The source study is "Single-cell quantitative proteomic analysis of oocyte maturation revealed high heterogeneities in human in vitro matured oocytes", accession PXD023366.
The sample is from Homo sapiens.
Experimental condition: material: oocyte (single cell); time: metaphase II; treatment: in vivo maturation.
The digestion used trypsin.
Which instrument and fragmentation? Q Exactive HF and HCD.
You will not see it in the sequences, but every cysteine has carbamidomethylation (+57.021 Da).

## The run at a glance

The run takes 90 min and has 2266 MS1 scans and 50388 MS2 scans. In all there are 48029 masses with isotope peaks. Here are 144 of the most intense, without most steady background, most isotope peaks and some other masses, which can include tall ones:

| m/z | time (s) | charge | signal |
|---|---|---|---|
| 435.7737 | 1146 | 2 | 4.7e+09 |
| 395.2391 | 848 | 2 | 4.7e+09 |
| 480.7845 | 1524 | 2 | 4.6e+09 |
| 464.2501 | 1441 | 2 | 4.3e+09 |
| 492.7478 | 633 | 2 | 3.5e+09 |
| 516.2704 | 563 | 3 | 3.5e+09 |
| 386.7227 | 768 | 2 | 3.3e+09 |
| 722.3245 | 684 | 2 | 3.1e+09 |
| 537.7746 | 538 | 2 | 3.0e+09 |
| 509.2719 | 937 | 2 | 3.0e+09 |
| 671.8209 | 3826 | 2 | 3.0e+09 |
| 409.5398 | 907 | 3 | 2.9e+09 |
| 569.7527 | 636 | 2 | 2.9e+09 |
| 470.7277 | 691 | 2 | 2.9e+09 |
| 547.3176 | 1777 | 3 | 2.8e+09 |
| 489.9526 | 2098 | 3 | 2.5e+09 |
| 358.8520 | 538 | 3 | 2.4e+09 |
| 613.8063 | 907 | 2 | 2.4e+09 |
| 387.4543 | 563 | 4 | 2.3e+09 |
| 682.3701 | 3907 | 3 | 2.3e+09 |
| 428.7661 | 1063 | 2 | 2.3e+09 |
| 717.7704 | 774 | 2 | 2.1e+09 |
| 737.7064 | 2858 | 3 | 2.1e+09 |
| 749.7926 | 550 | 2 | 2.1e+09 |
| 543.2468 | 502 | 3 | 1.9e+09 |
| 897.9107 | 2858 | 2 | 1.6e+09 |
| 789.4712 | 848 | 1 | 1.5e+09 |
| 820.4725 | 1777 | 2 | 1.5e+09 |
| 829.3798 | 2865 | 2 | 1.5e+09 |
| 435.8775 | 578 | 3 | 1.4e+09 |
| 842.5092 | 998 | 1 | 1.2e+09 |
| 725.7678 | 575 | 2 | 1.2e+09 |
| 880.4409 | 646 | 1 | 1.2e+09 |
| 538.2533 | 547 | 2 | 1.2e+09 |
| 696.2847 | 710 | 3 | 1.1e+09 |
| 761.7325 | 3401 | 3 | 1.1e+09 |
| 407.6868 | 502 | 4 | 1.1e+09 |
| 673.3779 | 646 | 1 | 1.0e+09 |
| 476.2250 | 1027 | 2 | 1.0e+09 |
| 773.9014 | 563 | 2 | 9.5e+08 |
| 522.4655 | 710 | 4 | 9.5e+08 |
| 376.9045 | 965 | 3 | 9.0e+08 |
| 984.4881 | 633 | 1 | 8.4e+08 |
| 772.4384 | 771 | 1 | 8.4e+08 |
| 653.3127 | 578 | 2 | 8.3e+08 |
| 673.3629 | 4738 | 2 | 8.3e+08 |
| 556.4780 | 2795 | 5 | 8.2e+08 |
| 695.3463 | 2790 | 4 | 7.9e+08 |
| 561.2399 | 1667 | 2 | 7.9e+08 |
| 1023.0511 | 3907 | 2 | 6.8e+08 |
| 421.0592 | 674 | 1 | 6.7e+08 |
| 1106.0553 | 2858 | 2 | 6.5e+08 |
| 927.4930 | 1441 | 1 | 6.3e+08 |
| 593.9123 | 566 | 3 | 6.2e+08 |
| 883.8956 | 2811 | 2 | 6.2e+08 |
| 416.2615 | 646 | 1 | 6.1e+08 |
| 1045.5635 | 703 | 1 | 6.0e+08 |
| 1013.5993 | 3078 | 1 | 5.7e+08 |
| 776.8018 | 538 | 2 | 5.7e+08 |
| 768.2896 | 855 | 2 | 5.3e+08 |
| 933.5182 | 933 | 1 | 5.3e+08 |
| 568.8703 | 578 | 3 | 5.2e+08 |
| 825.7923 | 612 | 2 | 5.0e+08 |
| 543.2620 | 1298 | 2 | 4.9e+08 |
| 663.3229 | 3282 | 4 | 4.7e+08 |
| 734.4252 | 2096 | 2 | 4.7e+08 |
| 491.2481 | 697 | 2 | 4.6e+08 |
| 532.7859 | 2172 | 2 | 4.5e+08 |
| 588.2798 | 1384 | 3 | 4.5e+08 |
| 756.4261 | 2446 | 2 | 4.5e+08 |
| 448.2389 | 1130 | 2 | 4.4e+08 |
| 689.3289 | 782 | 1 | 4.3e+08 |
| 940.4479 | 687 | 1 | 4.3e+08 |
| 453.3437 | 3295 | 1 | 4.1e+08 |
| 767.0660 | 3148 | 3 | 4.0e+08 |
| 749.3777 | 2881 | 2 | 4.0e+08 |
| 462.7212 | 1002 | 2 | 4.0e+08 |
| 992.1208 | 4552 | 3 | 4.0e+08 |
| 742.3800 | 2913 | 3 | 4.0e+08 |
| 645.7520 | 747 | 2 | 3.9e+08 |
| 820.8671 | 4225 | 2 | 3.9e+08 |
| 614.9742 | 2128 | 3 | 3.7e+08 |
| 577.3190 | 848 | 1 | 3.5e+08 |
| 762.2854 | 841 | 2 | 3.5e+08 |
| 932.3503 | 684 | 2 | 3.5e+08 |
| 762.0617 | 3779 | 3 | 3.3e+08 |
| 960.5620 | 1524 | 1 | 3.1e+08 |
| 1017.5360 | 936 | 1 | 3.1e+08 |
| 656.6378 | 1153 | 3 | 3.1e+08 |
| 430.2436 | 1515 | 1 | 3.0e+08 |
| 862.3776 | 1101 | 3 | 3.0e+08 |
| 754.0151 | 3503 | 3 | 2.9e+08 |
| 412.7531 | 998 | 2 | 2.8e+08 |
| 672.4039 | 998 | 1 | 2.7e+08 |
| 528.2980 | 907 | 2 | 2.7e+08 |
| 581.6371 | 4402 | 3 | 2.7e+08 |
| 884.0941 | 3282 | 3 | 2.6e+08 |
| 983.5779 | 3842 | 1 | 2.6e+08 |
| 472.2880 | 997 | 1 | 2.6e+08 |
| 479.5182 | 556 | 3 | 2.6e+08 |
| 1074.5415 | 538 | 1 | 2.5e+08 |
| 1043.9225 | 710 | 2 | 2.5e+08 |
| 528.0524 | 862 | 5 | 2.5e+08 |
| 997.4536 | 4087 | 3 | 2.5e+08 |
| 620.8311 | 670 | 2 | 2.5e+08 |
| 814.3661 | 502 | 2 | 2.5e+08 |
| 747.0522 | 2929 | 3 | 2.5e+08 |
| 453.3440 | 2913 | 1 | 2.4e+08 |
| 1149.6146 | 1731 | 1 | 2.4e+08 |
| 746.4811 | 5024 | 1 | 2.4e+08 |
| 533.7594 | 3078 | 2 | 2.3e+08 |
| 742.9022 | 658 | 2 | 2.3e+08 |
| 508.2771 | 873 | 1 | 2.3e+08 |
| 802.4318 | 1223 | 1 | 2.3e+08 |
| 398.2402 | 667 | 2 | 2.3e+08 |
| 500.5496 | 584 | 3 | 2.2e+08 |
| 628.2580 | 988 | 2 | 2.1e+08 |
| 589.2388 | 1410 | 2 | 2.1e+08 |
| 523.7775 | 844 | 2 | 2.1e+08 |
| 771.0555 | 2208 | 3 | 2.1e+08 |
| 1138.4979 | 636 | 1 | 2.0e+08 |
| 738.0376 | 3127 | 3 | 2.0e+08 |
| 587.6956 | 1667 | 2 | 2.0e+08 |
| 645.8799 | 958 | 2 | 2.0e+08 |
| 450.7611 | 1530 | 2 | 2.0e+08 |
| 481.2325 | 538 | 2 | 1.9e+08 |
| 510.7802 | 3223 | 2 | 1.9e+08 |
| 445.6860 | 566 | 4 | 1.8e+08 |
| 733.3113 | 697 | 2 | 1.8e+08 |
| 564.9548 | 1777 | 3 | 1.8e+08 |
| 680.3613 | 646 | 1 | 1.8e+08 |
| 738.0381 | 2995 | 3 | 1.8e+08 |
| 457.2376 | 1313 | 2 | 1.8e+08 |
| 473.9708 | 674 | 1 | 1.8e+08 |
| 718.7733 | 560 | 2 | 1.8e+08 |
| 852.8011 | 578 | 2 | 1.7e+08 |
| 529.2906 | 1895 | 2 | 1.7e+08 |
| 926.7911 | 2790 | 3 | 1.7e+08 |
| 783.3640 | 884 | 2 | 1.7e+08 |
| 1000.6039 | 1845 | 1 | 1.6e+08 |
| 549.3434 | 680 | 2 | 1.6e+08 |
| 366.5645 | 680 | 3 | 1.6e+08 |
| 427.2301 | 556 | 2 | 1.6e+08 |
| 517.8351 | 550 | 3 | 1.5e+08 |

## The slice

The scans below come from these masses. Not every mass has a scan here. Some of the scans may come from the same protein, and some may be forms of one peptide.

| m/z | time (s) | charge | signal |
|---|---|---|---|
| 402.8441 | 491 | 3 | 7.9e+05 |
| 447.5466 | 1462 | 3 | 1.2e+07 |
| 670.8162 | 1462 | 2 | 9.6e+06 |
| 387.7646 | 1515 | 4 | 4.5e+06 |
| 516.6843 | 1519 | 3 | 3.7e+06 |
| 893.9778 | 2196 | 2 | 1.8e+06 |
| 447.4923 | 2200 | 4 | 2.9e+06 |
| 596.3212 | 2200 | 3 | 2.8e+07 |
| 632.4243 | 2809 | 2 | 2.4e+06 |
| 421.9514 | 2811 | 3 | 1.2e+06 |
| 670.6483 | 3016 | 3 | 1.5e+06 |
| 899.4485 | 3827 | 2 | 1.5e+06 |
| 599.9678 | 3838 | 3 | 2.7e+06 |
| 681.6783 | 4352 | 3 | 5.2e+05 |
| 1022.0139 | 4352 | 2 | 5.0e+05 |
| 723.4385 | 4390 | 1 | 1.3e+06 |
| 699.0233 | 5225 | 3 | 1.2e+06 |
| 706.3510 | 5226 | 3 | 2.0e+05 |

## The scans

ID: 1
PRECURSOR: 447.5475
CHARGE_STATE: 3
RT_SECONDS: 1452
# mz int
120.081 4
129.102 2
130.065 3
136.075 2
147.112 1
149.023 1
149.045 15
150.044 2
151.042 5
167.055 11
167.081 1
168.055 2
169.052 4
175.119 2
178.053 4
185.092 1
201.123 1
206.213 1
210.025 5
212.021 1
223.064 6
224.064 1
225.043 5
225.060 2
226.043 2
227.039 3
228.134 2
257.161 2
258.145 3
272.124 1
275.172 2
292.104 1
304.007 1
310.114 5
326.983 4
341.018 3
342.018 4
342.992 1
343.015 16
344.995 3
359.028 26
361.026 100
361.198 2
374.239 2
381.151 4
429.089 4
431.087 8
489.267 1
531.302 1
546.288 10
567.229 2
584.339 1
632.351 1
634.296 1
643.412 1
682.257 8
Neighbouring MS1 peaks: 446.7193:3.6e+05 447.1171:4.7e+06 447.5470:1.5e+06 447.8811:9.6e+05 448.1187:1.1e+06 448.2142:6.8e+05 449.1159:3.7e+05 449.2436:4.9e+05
Best match: DGHAWDIGDVQK - 90%
From: NACHT, LRR and PYD domains-containing protein 7 (NLRP7, Q8WX94)
Fragment ions:
* 147.112 = y1
* 275.172 = y2
* 374.239 = y3
* 489.267 = y4
* 546.288 = y5
* 310.114 = b3
* 381.151 = b4
* 567.229 = b5
* 682.257 = b6
* 129.102 = y1-18
* 257.161 = y2-18
* 258.145 = y2-17
* 292.104 = b3-18

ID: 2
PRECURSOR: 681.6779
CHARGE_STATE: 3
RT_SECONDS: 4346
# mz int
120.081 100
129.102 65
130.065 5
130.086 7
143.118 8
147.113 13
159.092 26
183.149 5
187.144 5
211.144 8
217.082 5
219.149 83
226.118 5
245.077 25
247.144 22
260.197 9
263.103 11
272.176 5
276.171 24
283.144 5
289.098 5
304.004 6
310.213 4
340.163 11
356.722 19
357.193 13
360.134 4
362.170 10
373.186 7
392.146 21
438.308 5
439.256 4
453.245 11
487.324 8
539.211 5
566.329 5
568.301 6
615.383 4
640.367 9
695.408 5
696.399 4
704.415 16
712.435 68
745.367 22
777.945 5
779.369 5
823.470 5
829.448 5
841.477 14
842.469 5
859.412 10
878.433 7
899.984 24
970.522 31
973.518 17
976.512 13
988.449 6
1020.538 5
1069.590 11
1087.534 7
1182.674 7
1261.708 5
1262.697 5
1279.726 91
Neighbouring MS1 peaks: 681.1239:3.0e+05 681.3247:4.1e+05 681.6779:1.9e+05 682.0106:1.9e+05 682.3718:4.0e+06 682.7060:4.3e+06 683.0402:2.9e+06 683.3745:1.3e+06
Best match: GLWILCQALENPNCNLK - 90%
From: NACHT, LRR and PYD domains-containing protein 7 (NLRP7, Q8WX94)
Fragment ions:
* 147.113 = y1
* 260.197 = y2
* 745.367 = y6
* 373.186 = y6^2
* 859.412 = y7
* 988.449 = y8
* 357.193 = b3
* 129.102 = y1-18
* 130.086 = y1-17
* 143.118 = a2
* 159.092 = imm. W
Another precursor seems to contribute: VFDEFKPLVEEPQNLIK [z=3] - b2 247.144, b3 362.170, y4 487.324, y5 615.383, y6 712.435, y7 841.477, y8 970.522, b8 976.512, y9 1069.590, y10 1182.674, y11 1279.726

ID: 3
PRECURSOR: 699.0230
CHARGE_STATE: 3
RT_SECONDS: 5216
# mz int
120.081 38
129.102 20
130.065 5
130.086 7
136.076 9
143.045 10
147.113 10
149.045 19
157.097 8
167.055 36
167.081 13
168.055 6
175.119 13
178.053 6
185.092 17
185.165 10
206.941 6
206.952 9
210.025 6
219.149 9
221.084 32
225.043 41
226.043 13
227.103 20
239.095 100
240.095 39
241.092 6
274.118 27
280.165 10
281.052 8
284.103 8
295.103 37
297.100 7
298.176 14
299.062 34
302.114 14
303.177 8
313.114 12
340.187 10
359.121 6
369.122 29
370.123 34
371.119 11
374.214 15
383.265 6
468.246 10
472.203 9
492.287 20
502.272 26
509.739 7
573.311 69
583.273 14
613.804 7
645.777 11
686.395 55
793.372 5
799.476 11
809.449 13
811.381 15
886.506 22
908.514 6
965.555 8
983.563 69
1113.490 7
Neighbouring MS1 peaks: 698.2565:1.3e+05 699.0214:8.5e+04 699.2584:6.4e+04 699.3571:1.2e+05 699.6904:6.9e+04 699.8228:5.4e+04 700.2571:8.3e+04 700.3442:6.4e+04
Best match: DWPELQDDIPSILAQAQR - 99%
From: NACHT, LRR and PYD domains-containing protein 7 (NLRP7, Q8WX94)
Fragment ions:
* 175.119 = y1
* 303.177 = y2
* 374.214 = y3
* 502.272 = y4
* 573.311 = y5
* 686.395 = y6
* 799.476 = y7
* 886.506 = y8
* 983.563 = y9
* 492.287 = y9^2
* 302.114 = b2
* 965.555 = y9-18
* 284.103 = b2-18
* 274.118 = a2
* 280.165 = int(IPS-18)
* 298.176 = int(IPS)
* 340.187 = int(PEL)
* 359.121 = int(QDD)
* 468.246 = int(PELQ)
* 472.203 = int(LQDD)
* 583.273 = int(PELQD)

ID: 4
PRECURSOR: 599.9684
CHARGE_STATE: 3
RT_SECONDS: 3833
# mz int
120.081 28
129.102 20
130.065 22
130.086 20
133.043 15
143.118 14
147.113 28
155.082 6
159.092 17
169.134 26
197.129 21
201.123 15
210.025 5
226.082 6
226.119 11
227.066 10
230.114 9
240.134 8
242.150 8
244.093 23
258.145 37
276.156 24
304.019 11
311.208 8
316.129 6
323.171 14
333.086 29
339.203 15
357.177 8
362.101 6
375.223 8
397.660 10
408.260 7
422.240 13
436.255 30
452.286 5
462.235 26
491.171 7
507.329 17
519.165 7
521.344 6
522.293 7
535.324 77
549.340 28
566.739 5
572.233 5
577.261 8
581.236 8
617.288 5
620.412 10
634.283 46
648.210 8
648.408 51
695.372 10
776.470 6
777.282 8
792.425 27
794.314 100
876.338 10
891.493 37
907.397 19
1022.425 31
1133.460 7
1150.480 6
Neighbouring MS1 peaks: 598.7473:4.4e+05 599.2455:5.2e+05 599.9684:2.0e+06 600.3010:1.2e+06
Best match: VPPGALIQDICGDWEK - 99%
From: NACHT, LRR and PYD domains-containing protein 7 (NLRP7, Q8WX94)
Fragment ions:
* 147.113 = y1
* 276.156 = y2
* 462.235 = y3
* 577.261 = y4
* 634.283 = y5
* 794.314 = y6
* 397.660 = y6^2
* 907.397 = y7
* 1022.425 = y8
* 1150.480 = y9
* 197.129 = b2
* 422.240 = b5
* 535.324 = b6
* 648.408 = b7
* 776.470 = b8
* 891.493 = b9
* 129.102 = y1-18
* 130.086 = y1-17
* 258.145 = y2-18
* 777.282 = y6-17
* 1133.460 = y9-17
* 566.739 = y9-18^2
* 169.134 = a2
* 507.329 = a6
* 620.412 = a7
* 155.082 = int(PG)
* 226.119 = int(PGA)
* 242.150 = int(IQ)
* 244.093 = int(QD)
* 316.129 = int(WE)
* 323.171 = int(PPGA)
* 333.086 = int(CGD)
* 339.203 = int(PGAL)
* 357.177 = int(IQD)
* 436.255 = int(PPGAL)
* 452.286 = int(PGALI)
* 519.165 = int(CGDW)
* 549.340 = int(PPGALI)
* 133.043 = imm. C(cam)
* 159.092 = imm. W

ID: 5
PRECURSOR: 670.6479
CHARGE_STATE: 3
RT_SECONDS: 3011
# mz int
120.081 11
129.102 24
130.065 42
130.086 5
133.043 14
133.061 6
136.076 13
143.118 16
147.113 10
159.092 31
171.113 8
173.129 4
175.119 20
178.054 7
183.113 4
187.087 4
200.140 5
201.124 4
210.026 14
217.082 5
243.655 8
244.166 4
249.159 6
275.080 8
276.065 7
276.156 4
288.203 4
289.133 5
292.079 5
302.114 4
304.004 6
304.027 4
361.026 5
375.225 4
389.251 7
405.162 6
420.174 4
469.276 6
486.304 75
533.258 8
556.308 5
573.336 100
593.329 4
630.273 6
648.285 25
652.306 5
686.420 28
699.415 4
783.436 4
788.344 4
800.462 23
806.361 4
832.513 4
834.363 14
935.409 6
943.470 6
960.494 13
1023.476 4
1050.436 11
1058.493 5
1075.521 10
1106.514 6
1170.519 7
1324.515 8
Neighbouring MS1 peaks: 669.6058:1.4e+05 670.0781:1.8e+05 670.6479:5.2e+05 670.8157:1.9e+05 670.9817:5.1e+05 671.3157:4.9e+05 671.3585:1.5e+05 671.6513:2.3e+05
Best match: KCMLDWTDCNLSPTLR - 99%
From: NACHT, LRR and PYD domains-containing protein 7 (NLRP7, Q8WX94)
Fragment ions:
* 175.119 = y1
* 288.203 = y2
* 389.251 = y3
* 486.304 = y4
* 243.655 = y4^2
* 573.336 = y5
* 686.420 = y6
* 800.462 = y7
* 960.494 = y8
* 1075.521 = y9
* 289.133 = b2
* 420.174 = b3
* 533.258 = b4
* 648.285 = b5
* 834.363 = b6
* 935.409 = b7
* 1050.436 = b8
* 1324.515 = b10
* 469.276 = y4-17
* 556.308 = y5-17
* 783.436 = y7-17
* 943.470 = y8-17
* 1058.493 = y9-17
* 630.273 = b5-18
* 173.129 = int(LS-28)
* 183.113 = int(LS-18)
* 201.124 = int(LS)
* 217.082 = int(TD)
* 275.080 = int(CN)
* 276.065 = int(DC)
* 292.079 = int(CM)
* 302.114 = int(DW)
* 405.162 = int(CML)
* 133.043 = imm. C(cam)
* 159.092 = imm. W

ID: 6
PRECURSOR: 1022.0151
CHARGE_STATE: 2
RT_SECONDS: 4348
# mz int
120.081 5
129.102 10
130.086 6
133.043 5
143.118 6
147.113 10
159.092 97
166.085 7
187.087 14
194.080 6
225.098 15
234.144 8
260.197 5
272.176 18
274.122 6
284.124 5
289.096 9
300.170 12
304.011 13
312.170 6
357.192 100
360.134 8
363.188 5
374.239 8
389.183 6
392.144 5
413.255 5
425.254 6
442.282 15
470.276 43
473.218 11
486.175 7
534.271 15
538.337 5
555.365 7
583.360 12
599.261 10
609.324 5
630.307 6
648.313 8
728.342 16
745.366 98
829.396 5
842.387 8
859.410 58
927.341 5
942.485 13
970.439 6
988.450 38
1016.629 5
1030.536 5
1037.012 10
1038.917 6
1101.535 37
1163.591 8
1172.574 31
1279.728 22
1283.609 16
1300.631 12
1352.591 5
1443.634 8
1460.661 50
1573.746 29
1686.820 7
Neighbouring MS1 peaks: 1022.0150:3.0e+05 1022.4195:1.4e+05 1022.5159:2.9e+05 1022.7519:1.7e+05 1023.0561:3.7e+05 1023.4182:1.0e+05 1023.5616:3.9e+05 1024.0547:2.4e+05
Same neutral mass as scan 2, in a different charge state and at about the same time. The peaks in common include scan 2's b3, y1, y2, y6, y7 and y8.
Best match: GLWILCQALENPNCNLK - 99%
From: NACHT, LRR and PYD domains-containing protein 7 (NLRP7, Q8WX94)
Fragment ions:
* 147.113 = y1
* 260.197 = y2
* 374.239 = y3
* 534.271 = y4
* 648.313 = y5
* 745.366 = y6
* 859.410 = y7
* 988.450 = y8
* 1101.535 = y9
* 1172.574 = y10
* 1300.631 = y11
* 1460.661 = y12
* 1573.746 = y13
* 1686.820 = y14
* 357.192 = b3
* 470.276 = b4
* 583.360 = b5
* 942.485 = b8
* 129.102 = y1-18
* 130.086 = y1-17
* 728.342 = y6-17
* 842.387 = y7-17
* 970.439 = y8-18
* 1283.609 = y11-17
* 1443.634 = y12-17
* 143.118 = a2
* 442.282 = a4
* 555.365 = a5
* 272.176 = int(LW-28)
* 274.122 = int(LC)
* 289.096 = int(CQ)
* 300.170 = int(LW)
* 360.134 = int(CQA)
* 413.255 = int(LWI)
* 473.218 = int(LCQA)
* 486.175 = int(NPNC)
* 599.261 = int(PNCNL)
* 133.043 = imm. C(cam)
* 159.092 = imm. W

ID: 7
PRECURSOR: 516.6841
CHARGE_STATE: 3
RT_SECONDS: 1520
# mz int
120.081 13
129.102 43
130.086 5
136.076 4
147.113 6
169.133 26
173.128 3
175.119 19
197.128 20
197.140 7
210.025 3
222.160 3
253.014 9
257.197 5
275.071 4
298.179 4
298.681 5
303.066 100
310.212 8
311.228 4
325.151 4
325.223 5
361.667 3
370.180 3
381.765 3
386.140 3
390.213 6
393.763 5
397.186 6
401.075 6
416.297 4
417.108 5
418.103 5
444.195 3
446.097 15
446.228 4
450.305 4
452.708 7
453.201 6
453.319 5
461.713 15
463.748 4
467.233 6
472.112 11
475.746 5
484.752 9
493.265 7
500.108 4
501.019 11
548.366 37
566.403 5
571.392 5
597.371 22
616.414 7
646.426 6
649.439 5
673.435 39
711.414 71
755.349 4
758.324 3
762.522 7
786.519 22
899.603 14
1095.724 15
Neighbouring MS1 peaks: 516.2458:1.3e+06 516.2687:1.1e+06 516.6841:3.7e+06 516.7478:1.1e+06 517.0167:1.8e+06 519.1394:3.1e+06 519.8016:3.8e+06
Best match: KKPVPVLLGSLLKR - 99%
From: NACHT, LRR and PYD domains-containing protein 7 (NLRP7, Q8WX94)
Fragment ions:
* 175.119 = y1
* 416.297 = y3
* 616.414 = y5
* 673.435 = y6
* 786.519 = y7
* 393.763 = y7^2
* 899.603 = y8
* 450.305 = y8^2
* 1095.724 = y10
* 548.366 = y10^2
* 646.426 = y12^2
* 257.197 = b2
* 129.102 = b2^2
* 453.319 = b4
* 649.439 = b6
* 325.223 = b6^2
* 762.522 = b7
* 381.765 = b7^2
* 310.212 = int(PVL)

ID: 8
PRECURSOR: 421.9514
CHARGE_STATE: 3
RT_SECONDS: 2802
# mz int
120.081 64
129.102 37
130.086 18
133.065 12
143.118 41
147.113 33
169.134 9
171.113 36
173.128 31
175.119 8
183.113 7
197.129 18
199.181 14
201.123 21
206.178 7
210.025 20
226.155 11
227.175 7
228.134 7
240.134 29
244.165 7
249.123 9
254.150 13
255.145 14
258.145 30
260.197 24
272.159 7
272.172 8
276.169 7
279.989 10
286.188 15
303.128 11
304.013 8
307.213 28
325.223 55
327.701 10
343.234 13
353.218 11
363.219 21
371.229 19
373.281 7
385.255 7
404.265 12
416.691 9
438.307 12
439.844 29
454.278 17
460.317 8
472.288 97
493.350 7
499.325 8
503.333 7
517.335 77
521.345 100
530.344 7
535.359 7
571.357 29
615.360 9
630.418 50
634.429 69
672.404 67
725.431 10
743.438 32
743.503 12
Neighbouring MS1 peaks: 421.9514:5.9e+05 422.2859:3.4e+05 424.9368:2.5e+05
Best match: KPVPVLLGSLLK - 99%
From: NACHT, LRR and PYD domains-containing protein 7 (NLRP7, Q8WX94)
Fragment ions:
* 147.113 = y1
* 260.197 = y2
* 373.281 = y3
* 460.317 = y4
* 517.335 = y5
* 630.418 = y6
* 743.503 = y7
* 226.155 = b2
* 325.223 = b3
* 521.345 = b5
* 634.429 = b6
* 129.102 = y1-18
* 130.086 = y1-17
* 499.325 = y5-18
* 307.213 = b3-18
* 404.265 = b4-18
* 503.333 = b5-18
* 493.350 = a5
* 240.134 = int(LGS-18)
* 258.145 = int(LGS)
* 371.229 = int(LLGS)

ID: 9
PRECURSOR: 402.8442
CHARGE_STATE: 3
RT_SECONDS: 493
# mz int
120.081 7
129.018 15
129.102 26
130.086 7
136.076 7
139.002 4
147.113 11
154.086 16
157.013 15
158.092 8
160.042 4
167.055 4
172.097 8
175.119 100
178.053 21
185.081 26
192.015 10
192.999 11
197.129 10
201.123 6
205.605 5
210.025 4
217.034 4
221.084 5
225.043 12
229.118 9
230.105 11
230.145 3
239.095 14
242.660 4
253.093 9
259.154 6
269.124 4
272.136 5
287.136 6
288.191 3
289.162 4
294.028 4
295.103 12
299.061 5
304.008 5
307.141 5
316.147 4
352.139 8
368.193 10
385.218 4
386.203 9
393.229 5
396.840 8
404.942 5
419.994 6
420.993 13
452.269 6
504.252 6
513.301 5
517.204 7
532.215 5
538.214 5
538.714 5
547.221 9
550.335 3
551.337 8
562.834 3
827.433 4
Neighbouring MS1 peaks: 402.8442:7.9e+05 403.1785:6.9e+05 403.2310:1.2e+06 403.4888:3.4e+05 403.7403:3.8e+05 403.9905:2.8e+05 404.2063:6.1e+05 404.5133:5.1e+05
Best match: LGIHEDSQNR plus a calcium ion in place of two protons (+37.947 Da), site not determined - 40%; other - 60%
From: Heat shock protein HSP 90-alpha (HSP90AA1, P07900), if the peptide is right
Fragment ions:
* 175.119 = y1
* 289.162 = y2
* 504.252 = y4
* 547.221 = y9^2
* 352.139 = b6^2
* 158.092 = y1-17
* 272.136 = y2-17
* 538.214 = y9-18^2
* 396.840 = prec-18^3
* 538.714 = y9-18^2+i

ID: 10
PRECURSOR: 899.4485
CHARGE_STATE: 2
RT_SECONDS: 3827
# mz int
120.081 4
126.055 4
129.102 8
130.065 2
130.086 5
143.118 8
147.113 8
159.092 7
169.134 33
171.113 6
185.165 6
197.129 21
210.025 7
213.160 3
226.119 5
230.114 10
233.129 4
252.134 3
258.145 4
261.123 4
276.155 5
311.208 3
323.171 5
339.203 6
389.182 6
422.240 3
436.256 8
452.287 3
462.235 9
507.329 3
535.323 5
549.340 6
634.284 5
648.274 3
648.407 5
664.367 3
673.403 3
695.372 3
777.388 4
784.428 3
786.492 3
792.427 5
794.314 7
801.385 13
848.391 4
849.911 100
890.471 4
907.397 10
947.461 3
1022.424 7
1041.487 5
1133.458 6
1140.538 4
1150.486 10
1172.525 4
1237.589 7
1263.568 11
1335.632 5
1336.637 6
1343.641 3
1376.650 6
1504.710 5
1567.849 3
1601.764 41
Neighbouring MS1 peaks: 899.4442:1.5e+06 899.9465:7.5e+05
The same neutral mass as scan 4, in a different charge state and at about the same time. Recurring here: scan 4's y1, y2, y3, y5, y6, y7, y8 and y9.
Best match: VPPGALIQDICGDWEK - 99%
From: NACHT, LRR and PYD domains-containing protein 7 (NLRP7, Q8WX94)
Fragment ions:
* 147.113 = y1
* 276.155 = y2
* 462.235 = y3
* 634.284 = y5
* 794.314 = y6
* 907.397 = y7
* 1022.424 = y8
* 1150.486 = y9
* 1263.568 = y10
* 1376.650 = y11
* 1504.710 = y13
* 1601.764 = y14
* 801.385 = y14^2
* 849.911 = y15^2
* 197.129 = b2
* 422.240 = b5
* 535.323 = b6
* 648.407 = b7
* 129.102 = y1-18
* 130.086 = y1-17
* 258.145 = y2-18
* 1133.458 = y9-17
* 169.134 = a2
* 507.329 = a6
* 226.119 = int(PGA)
* 252.134 = int(PPG)
* 323.171 = int(PPGA)
* 339.203 = int(PGAL)
* 436.256 = int(PPGAL)
* 452.287 = int(PGALI)
* 549.340 = int(PPGALI)
* 159.092 = imm. W

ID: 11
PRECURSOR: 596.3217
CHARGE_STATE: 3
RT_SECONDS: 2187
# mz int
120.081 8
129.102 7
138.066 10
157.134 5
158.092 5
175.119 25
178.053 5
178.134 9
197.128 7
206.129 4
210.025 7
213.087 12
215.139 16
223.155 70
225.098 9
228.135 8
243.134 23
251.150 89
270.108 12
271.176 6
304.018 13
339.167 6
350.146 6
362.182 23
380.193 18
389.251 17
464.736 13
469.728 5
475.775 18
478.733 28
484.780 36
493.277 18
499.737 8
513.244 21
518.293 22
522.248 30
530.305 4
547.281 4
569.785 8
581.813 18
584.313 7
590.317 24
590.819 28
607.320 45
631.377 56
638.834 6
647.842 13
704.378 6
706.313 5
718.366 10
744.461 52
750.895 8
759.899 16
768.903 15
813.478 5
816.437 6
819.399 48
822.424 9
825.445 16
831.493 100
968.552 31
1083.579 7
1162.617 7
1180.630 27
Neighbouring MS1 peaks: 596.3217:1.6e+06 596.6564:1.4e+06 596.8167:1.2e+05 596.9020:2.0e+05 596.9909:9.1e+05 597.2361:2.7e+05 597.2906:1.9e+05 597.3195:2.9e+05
Best match: HLEINPDHSIIETLR - 99%
From: Heat shock protein HSP 90-alpha (HSP90AA1, P07900)
Fragment ions:
* 175.119 = y1
* 389.251 = y3
* 518.293 = y4
* 631.377 = y5
* 744.461 = y6
* 831.493 = y7
* 968.552 = y8
* 484.780 = y8^2
* 1083.579 = y9
* 1180.630 = y10
* 590.819 = y10^2
* 647.842 = y11^2
* 768.903 = y13^2
* 825.445 = y14^2
* 251.150 = b2
* 380.193 = b3
* 493.277 = b4
* 607.320 = b5
* 704.378 = b6
* 819.399 = b7
* 478.733 = b8^2
* 522.248 = b9^2
* 158.092 = y1-17
* 271.176 = y2-17
* 813.478 = y7-18
* 475.775 = y8-18^2
* 1162.617 = y10-18
* 581.813 = y10-18^2
* 638.834 = y11-18^2
* 759.899 = y13-18^2
* 816.437 = y14-18^2
* 362.182 = b3-18
* 469.728 = b8-18^2
* 513.244 = b9-18^2
* 569.785 = b10-18^2
* 223.155 = a2
* 590.317 = prec-18^3
* 197.128 = int(TL-18)
* 213.087 = int(PD)
* 215.139 = int(TL)
* 225.098 = int(HS)
* 228.135 = int(IN)
* 243.134 = int(LE)
* 350.146 = int(PDH)

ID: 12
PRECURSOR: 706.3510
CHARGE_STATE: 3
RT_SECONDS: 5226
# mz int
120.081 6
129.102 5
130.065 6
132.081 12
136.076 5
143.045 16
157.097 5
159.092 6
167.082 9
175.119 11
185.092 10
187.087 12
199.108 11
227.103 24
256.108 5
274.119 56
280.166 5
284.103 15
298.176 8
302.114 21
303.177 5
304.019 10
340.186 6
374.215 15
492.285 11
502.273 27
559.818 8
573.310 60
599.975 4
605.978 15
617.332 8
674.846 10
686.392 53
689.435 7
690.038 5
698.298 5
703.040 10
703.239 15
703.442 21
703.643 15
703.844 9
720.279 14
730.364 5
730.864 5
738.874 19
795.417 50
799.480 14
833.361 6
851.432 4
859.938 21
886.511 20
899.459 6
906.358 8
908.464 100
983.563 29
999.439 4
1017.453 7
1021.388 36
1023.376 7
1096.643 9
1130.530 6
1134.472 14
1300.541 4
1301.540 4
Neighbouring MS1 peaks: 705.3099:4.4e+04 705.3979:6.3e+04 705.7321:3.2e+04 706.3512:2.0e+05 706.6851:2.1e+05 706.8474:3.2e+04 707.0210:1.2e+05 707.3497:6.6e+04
Relative to scan 3, the neutral mass is about 21.98 Da heavier. The peaks in common include that scan's y3, y4, y5, y6, y7, y8, y9 and y9^2.
Best match: DWPELQDDIPSILAQAQR with a sodium ion in place of a proton (+21.982 Da) (unlocalised) - 90%
From: NACHT, LRR and PYD domains-containing protein 7 (NLRP7, Q8WX94)
Fragment ions:
* 175.119 = y1
* 303.177 = y2
* 374.215 = y3
* 502.273 = y4
* 573.310 = y5
* 686.392 = y6
* 799.480 = y7
* 886.511 = y8
* 983.563 = y9
* 492.285 = y9^2
* 1096.643 = y10
* 674.846 = y12^2
* 738.874 = y13^2
* 795.417 = y14^2
* 859.938 = y15^2
* 908.464 = y16^2
* 605.978 = y16^3
* 302.114 = b2
* 906.358 = b7
* 1021.388 = b8
* 1134.472 = b9
* 730.364 = y13-17^2
* 851.432 = y15-17^2
* 899.459 = y16-18^2
* 284.103 = b2-18
* 1300.541 = b11-18
* 1301.540 = b11-17
* 274.119 = a2
* 157.097 = int(PS-28)
* 167.082 = int(PS-18)
* 185.092 = int(PS)
* 199.108 = int(PE-28)
* 227.103 = int(PE)
* 280.166 = int(IPS-18)
* 298.176 = int(IPS)
* 340.186 = int(PEL)
* 720.279 = int(PELQD[+21.9819]D)
* 159.092 = imm. W
* 730.864 = y13-17^2+i

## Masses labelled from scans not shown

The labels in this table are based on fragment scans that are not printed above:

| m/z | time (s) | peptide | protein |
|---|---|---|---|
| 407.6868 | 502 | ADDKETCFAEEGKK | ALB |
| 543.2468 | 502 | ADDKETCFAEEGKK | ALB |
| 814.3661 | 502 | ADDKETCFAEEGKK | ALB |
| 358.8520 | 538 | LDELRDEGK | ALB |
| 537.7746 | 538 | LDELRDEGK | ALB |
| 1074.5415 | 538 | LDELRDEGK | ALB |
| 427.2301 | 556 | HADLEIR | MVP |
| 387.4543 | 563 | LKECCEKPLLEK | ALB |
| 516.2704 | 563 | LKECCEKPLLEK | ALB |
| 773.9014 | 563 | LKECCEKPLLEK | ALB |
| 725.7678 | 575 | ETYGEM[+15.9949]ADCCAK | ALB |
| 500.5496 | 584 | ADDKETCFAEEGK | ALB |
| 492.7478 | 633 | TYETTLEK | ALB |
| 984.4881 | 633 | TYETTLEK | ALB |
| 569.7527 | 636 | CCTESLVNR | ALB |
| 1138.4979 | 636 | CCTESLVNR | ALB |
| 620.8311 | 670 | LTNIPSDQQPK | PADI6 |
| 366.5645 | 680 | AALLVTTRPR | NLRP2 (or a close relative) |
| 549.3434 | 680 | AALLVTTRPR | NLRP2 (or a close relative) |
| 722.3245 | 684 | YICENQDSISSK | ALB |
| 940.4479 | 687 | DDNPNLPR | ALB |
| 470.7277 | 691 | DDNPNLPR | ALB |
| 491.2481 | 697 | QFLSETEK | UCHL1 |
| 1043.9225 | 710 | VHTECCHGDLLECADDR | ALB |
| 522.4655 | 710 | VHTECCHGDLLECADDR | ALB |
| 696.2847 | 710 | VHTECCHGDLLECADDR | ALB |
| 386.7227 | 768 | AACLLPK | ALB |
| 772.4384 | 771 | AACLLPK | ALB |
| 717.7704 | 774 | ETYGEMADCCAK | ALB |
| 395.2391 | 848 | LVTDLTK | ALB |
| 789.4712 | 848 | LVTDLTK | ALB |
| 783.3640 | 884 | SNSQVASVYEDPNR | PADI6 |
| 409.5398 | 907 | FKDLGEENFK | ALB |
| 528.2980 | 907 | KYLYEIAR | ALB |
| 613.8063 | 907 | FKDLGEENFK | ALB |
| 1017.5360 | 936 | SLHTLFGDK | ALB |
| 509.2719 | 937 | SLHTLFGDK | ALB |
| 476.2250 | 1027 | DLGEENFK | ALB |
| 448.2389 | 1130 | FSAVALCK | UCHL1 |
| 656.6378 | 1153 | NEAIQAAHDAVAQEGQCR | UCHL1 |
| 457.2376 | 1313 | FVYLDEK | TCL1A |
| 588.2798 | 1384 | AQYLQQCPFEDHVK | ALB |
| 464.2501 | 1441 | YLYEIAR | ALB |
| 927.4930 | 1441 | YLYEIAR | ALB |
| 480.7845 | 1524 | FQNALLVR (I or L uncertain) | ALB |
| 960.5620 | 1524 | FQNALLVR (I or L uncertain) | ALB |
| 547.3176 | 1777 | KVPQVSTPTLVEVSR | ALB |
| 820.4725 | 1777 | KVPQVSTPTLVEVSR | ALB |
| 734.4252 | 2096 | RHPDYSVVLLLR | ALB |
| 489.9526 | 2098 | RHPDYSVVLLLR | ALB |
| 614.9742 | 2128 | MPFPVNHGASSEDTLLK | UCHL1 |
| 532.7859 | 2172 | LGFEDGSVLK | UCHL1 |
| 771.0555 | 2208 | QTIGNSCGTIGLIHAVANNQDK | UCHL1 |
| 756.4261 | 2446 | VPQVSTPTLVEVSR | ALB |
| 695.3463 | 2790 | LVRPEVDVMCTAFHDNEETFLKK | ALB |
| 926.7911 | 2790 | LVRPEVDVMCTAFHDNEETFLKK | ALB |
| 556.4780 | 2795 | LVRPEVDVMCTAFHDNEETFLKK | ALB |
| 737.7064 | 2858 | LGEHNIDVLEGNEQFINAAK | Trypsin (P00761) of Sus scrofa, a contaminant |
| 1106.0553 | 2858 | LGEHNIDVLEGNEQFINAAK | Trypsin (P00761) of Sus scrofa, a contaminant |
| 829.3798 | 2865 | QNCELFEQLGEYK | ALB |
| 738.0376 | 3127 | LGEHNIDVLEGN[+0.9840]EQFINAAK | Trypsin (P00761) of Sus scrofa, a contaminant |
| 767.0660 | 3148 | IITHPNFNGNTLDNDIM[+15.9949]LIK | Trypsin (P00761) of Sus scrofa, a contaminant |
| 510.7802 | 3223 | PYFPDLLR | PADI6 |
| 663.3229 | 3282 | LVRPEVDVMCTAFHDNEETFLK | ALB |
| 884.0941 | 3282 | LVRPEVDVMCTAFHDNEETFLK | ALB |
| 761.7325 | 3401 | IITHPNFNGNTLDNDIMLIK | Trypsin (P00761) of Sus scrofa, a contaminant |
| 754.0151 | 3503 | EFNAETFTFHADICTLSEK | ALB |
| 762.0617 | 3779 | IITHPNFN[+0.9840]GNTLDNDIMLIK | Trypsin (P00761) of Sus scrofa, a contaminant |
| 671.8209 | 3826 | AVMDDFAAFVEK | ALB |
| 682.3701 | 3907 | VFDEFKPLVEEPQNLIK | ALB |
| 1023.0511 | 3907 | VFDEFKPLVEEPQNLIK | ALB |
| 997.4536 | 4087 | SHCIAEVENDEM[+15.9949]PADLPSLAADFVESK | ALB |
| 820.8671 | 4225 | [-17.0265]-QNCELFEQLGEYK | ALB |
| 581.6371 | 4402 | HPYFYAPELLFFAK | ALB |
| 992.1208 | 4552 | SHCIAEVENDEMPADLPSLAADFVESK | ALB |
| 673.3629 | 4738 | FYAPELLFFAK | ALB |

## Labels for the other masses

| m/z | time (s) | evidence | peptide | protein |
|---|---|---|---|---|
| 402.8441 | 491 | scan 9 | LGIHEDSQNR, carrying a calcium ion in place of two protons (+37.947 Da) at an undetermined site (only a guess) | HSP90AA1, if the peptide is right |
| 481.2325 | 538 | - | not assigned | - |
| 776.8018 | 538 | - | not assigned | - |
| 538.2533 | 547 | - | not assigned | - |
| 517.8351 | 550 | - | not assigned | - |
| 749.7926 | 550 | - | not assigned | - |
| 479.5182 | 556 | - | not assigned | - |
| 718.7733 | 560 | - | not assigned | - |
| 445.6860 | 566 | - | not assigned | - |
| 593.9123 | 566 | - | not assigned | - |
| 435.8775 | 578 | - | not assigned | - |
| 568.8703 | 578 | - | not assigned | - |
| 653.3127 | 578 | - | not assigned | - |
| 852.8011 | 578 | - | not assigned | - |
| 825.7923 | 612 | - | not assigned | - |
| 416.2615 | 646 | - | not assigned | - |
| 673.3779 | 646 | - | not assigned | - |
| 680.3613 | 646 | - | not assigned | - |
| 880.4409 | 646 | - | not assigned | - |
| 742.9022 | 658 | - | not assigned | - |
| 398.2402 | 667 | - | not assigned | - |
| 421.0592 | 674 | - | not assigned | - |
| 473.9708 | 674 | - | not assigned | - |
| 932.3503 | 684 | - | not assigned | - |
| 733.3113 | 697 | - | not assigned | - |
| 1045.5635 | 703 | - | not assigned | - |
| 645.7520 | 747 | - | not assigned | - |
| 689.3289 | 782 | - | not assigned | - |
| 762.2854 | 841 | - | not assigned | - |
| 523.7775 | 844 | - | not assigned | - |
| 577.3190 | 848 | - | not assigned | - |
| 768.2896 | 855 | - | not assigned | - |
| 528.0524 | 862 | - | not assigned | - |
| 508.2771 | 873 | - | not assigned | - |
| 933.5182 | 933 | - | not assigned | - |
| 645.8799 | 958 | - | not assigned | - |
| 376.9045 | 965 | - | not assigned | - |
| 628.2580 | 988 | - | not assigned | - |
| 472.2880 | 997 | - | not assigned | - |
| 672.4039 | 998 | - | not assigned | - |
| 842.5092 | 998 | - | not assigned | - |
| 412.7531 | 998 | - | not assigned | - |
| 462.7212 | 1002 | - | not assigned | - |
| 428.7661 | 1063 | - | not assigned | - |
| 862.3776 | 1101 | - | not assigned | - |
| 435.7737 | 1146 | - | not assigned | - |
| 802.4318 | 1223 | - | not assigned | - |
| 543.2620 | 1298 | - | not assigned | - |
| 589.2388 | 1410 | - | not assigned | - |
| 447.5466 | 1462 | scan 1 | DGHAWDIGDVQK | NLRP7 |
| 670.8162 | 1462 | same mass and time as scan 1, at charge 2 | DGHAWDIGDVQK | NLRP7 |
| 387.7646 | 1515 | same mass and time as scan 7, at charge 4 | KKPVPVLLGSLLKR | NLRP7 |
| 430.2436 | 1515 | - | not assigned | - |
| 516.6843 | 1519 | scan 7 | KKPVPVLLGSLLKR | NLRP7 |
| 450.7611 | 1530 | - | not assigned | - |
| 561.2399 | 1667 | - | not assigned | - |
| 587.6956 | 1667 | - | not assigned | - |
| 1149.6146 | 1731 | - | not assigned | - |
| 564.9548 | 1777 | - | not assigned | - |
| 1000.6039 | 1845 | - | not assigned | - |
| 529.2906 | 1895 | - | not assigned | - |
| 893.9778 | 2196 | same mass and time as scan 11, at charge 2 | HLEINPDHSIIETLR | HSP90AA1 |
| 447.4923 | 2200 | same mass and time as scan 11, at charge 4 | HLEINPDHSIIETLR | HSP90AA1 |
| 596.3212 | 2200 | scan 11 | HLEINPDHSIIETLR | HSP90AA1 |
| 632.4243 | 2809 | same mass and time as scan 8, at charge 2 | KPVPVLLGSLLK | NLRP7 |
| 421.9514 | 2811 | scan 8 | KPVPVLLGSLLK | NLRP7 |
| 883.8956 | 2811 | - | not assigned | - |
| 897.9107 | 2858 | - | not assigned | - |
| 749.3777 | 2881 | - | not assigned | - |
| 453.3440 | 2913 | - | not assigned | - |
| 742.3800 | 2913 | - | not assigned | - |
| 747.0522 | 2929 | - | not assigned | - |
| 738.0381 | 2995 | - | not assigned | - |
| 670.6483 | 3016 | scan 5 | KCMLDWTDCNLSPTLR | NLRP7 |
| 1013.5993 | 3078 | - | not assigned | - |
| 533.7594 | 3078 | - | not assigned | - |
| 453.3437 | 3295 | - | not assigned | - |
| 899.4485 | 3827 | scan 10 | VPPGALIQDICGDWEK | NLRP7 |
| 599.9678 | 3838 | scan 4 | VPPGALIQDICGDWEK | NLRP7 |
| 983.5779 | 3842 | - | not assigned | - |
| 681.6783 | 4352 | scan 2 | GLWILCQALENPNCNLK | NLRP7 |
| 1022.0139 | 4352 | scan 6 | GLWILCQALENPNCNLK | NLRP7 |
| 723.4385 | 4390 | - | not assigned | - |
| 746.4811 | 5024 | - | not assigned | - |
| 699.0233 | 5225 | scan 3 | DWPELQDDIPSILAQAQR | NLRP7 |
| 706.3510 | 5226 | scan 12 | DWPELQDDIPSILAQAQR and a sodium ion in place of a proton (+21.982 Da), position not fixed by the fragments | NLRP7 |

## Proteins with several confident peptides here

- Scans 1, 2, 3, 4, 5, 6, 7, 8, 10 and 12: 7 peptides of NACHT, LRR and PYD domains-containing protein 7 (NLRP7, Q8WX94). These scans cover residues 190-205, 230-247, 260-289, 491-502 and 918-934 of its 980 residues.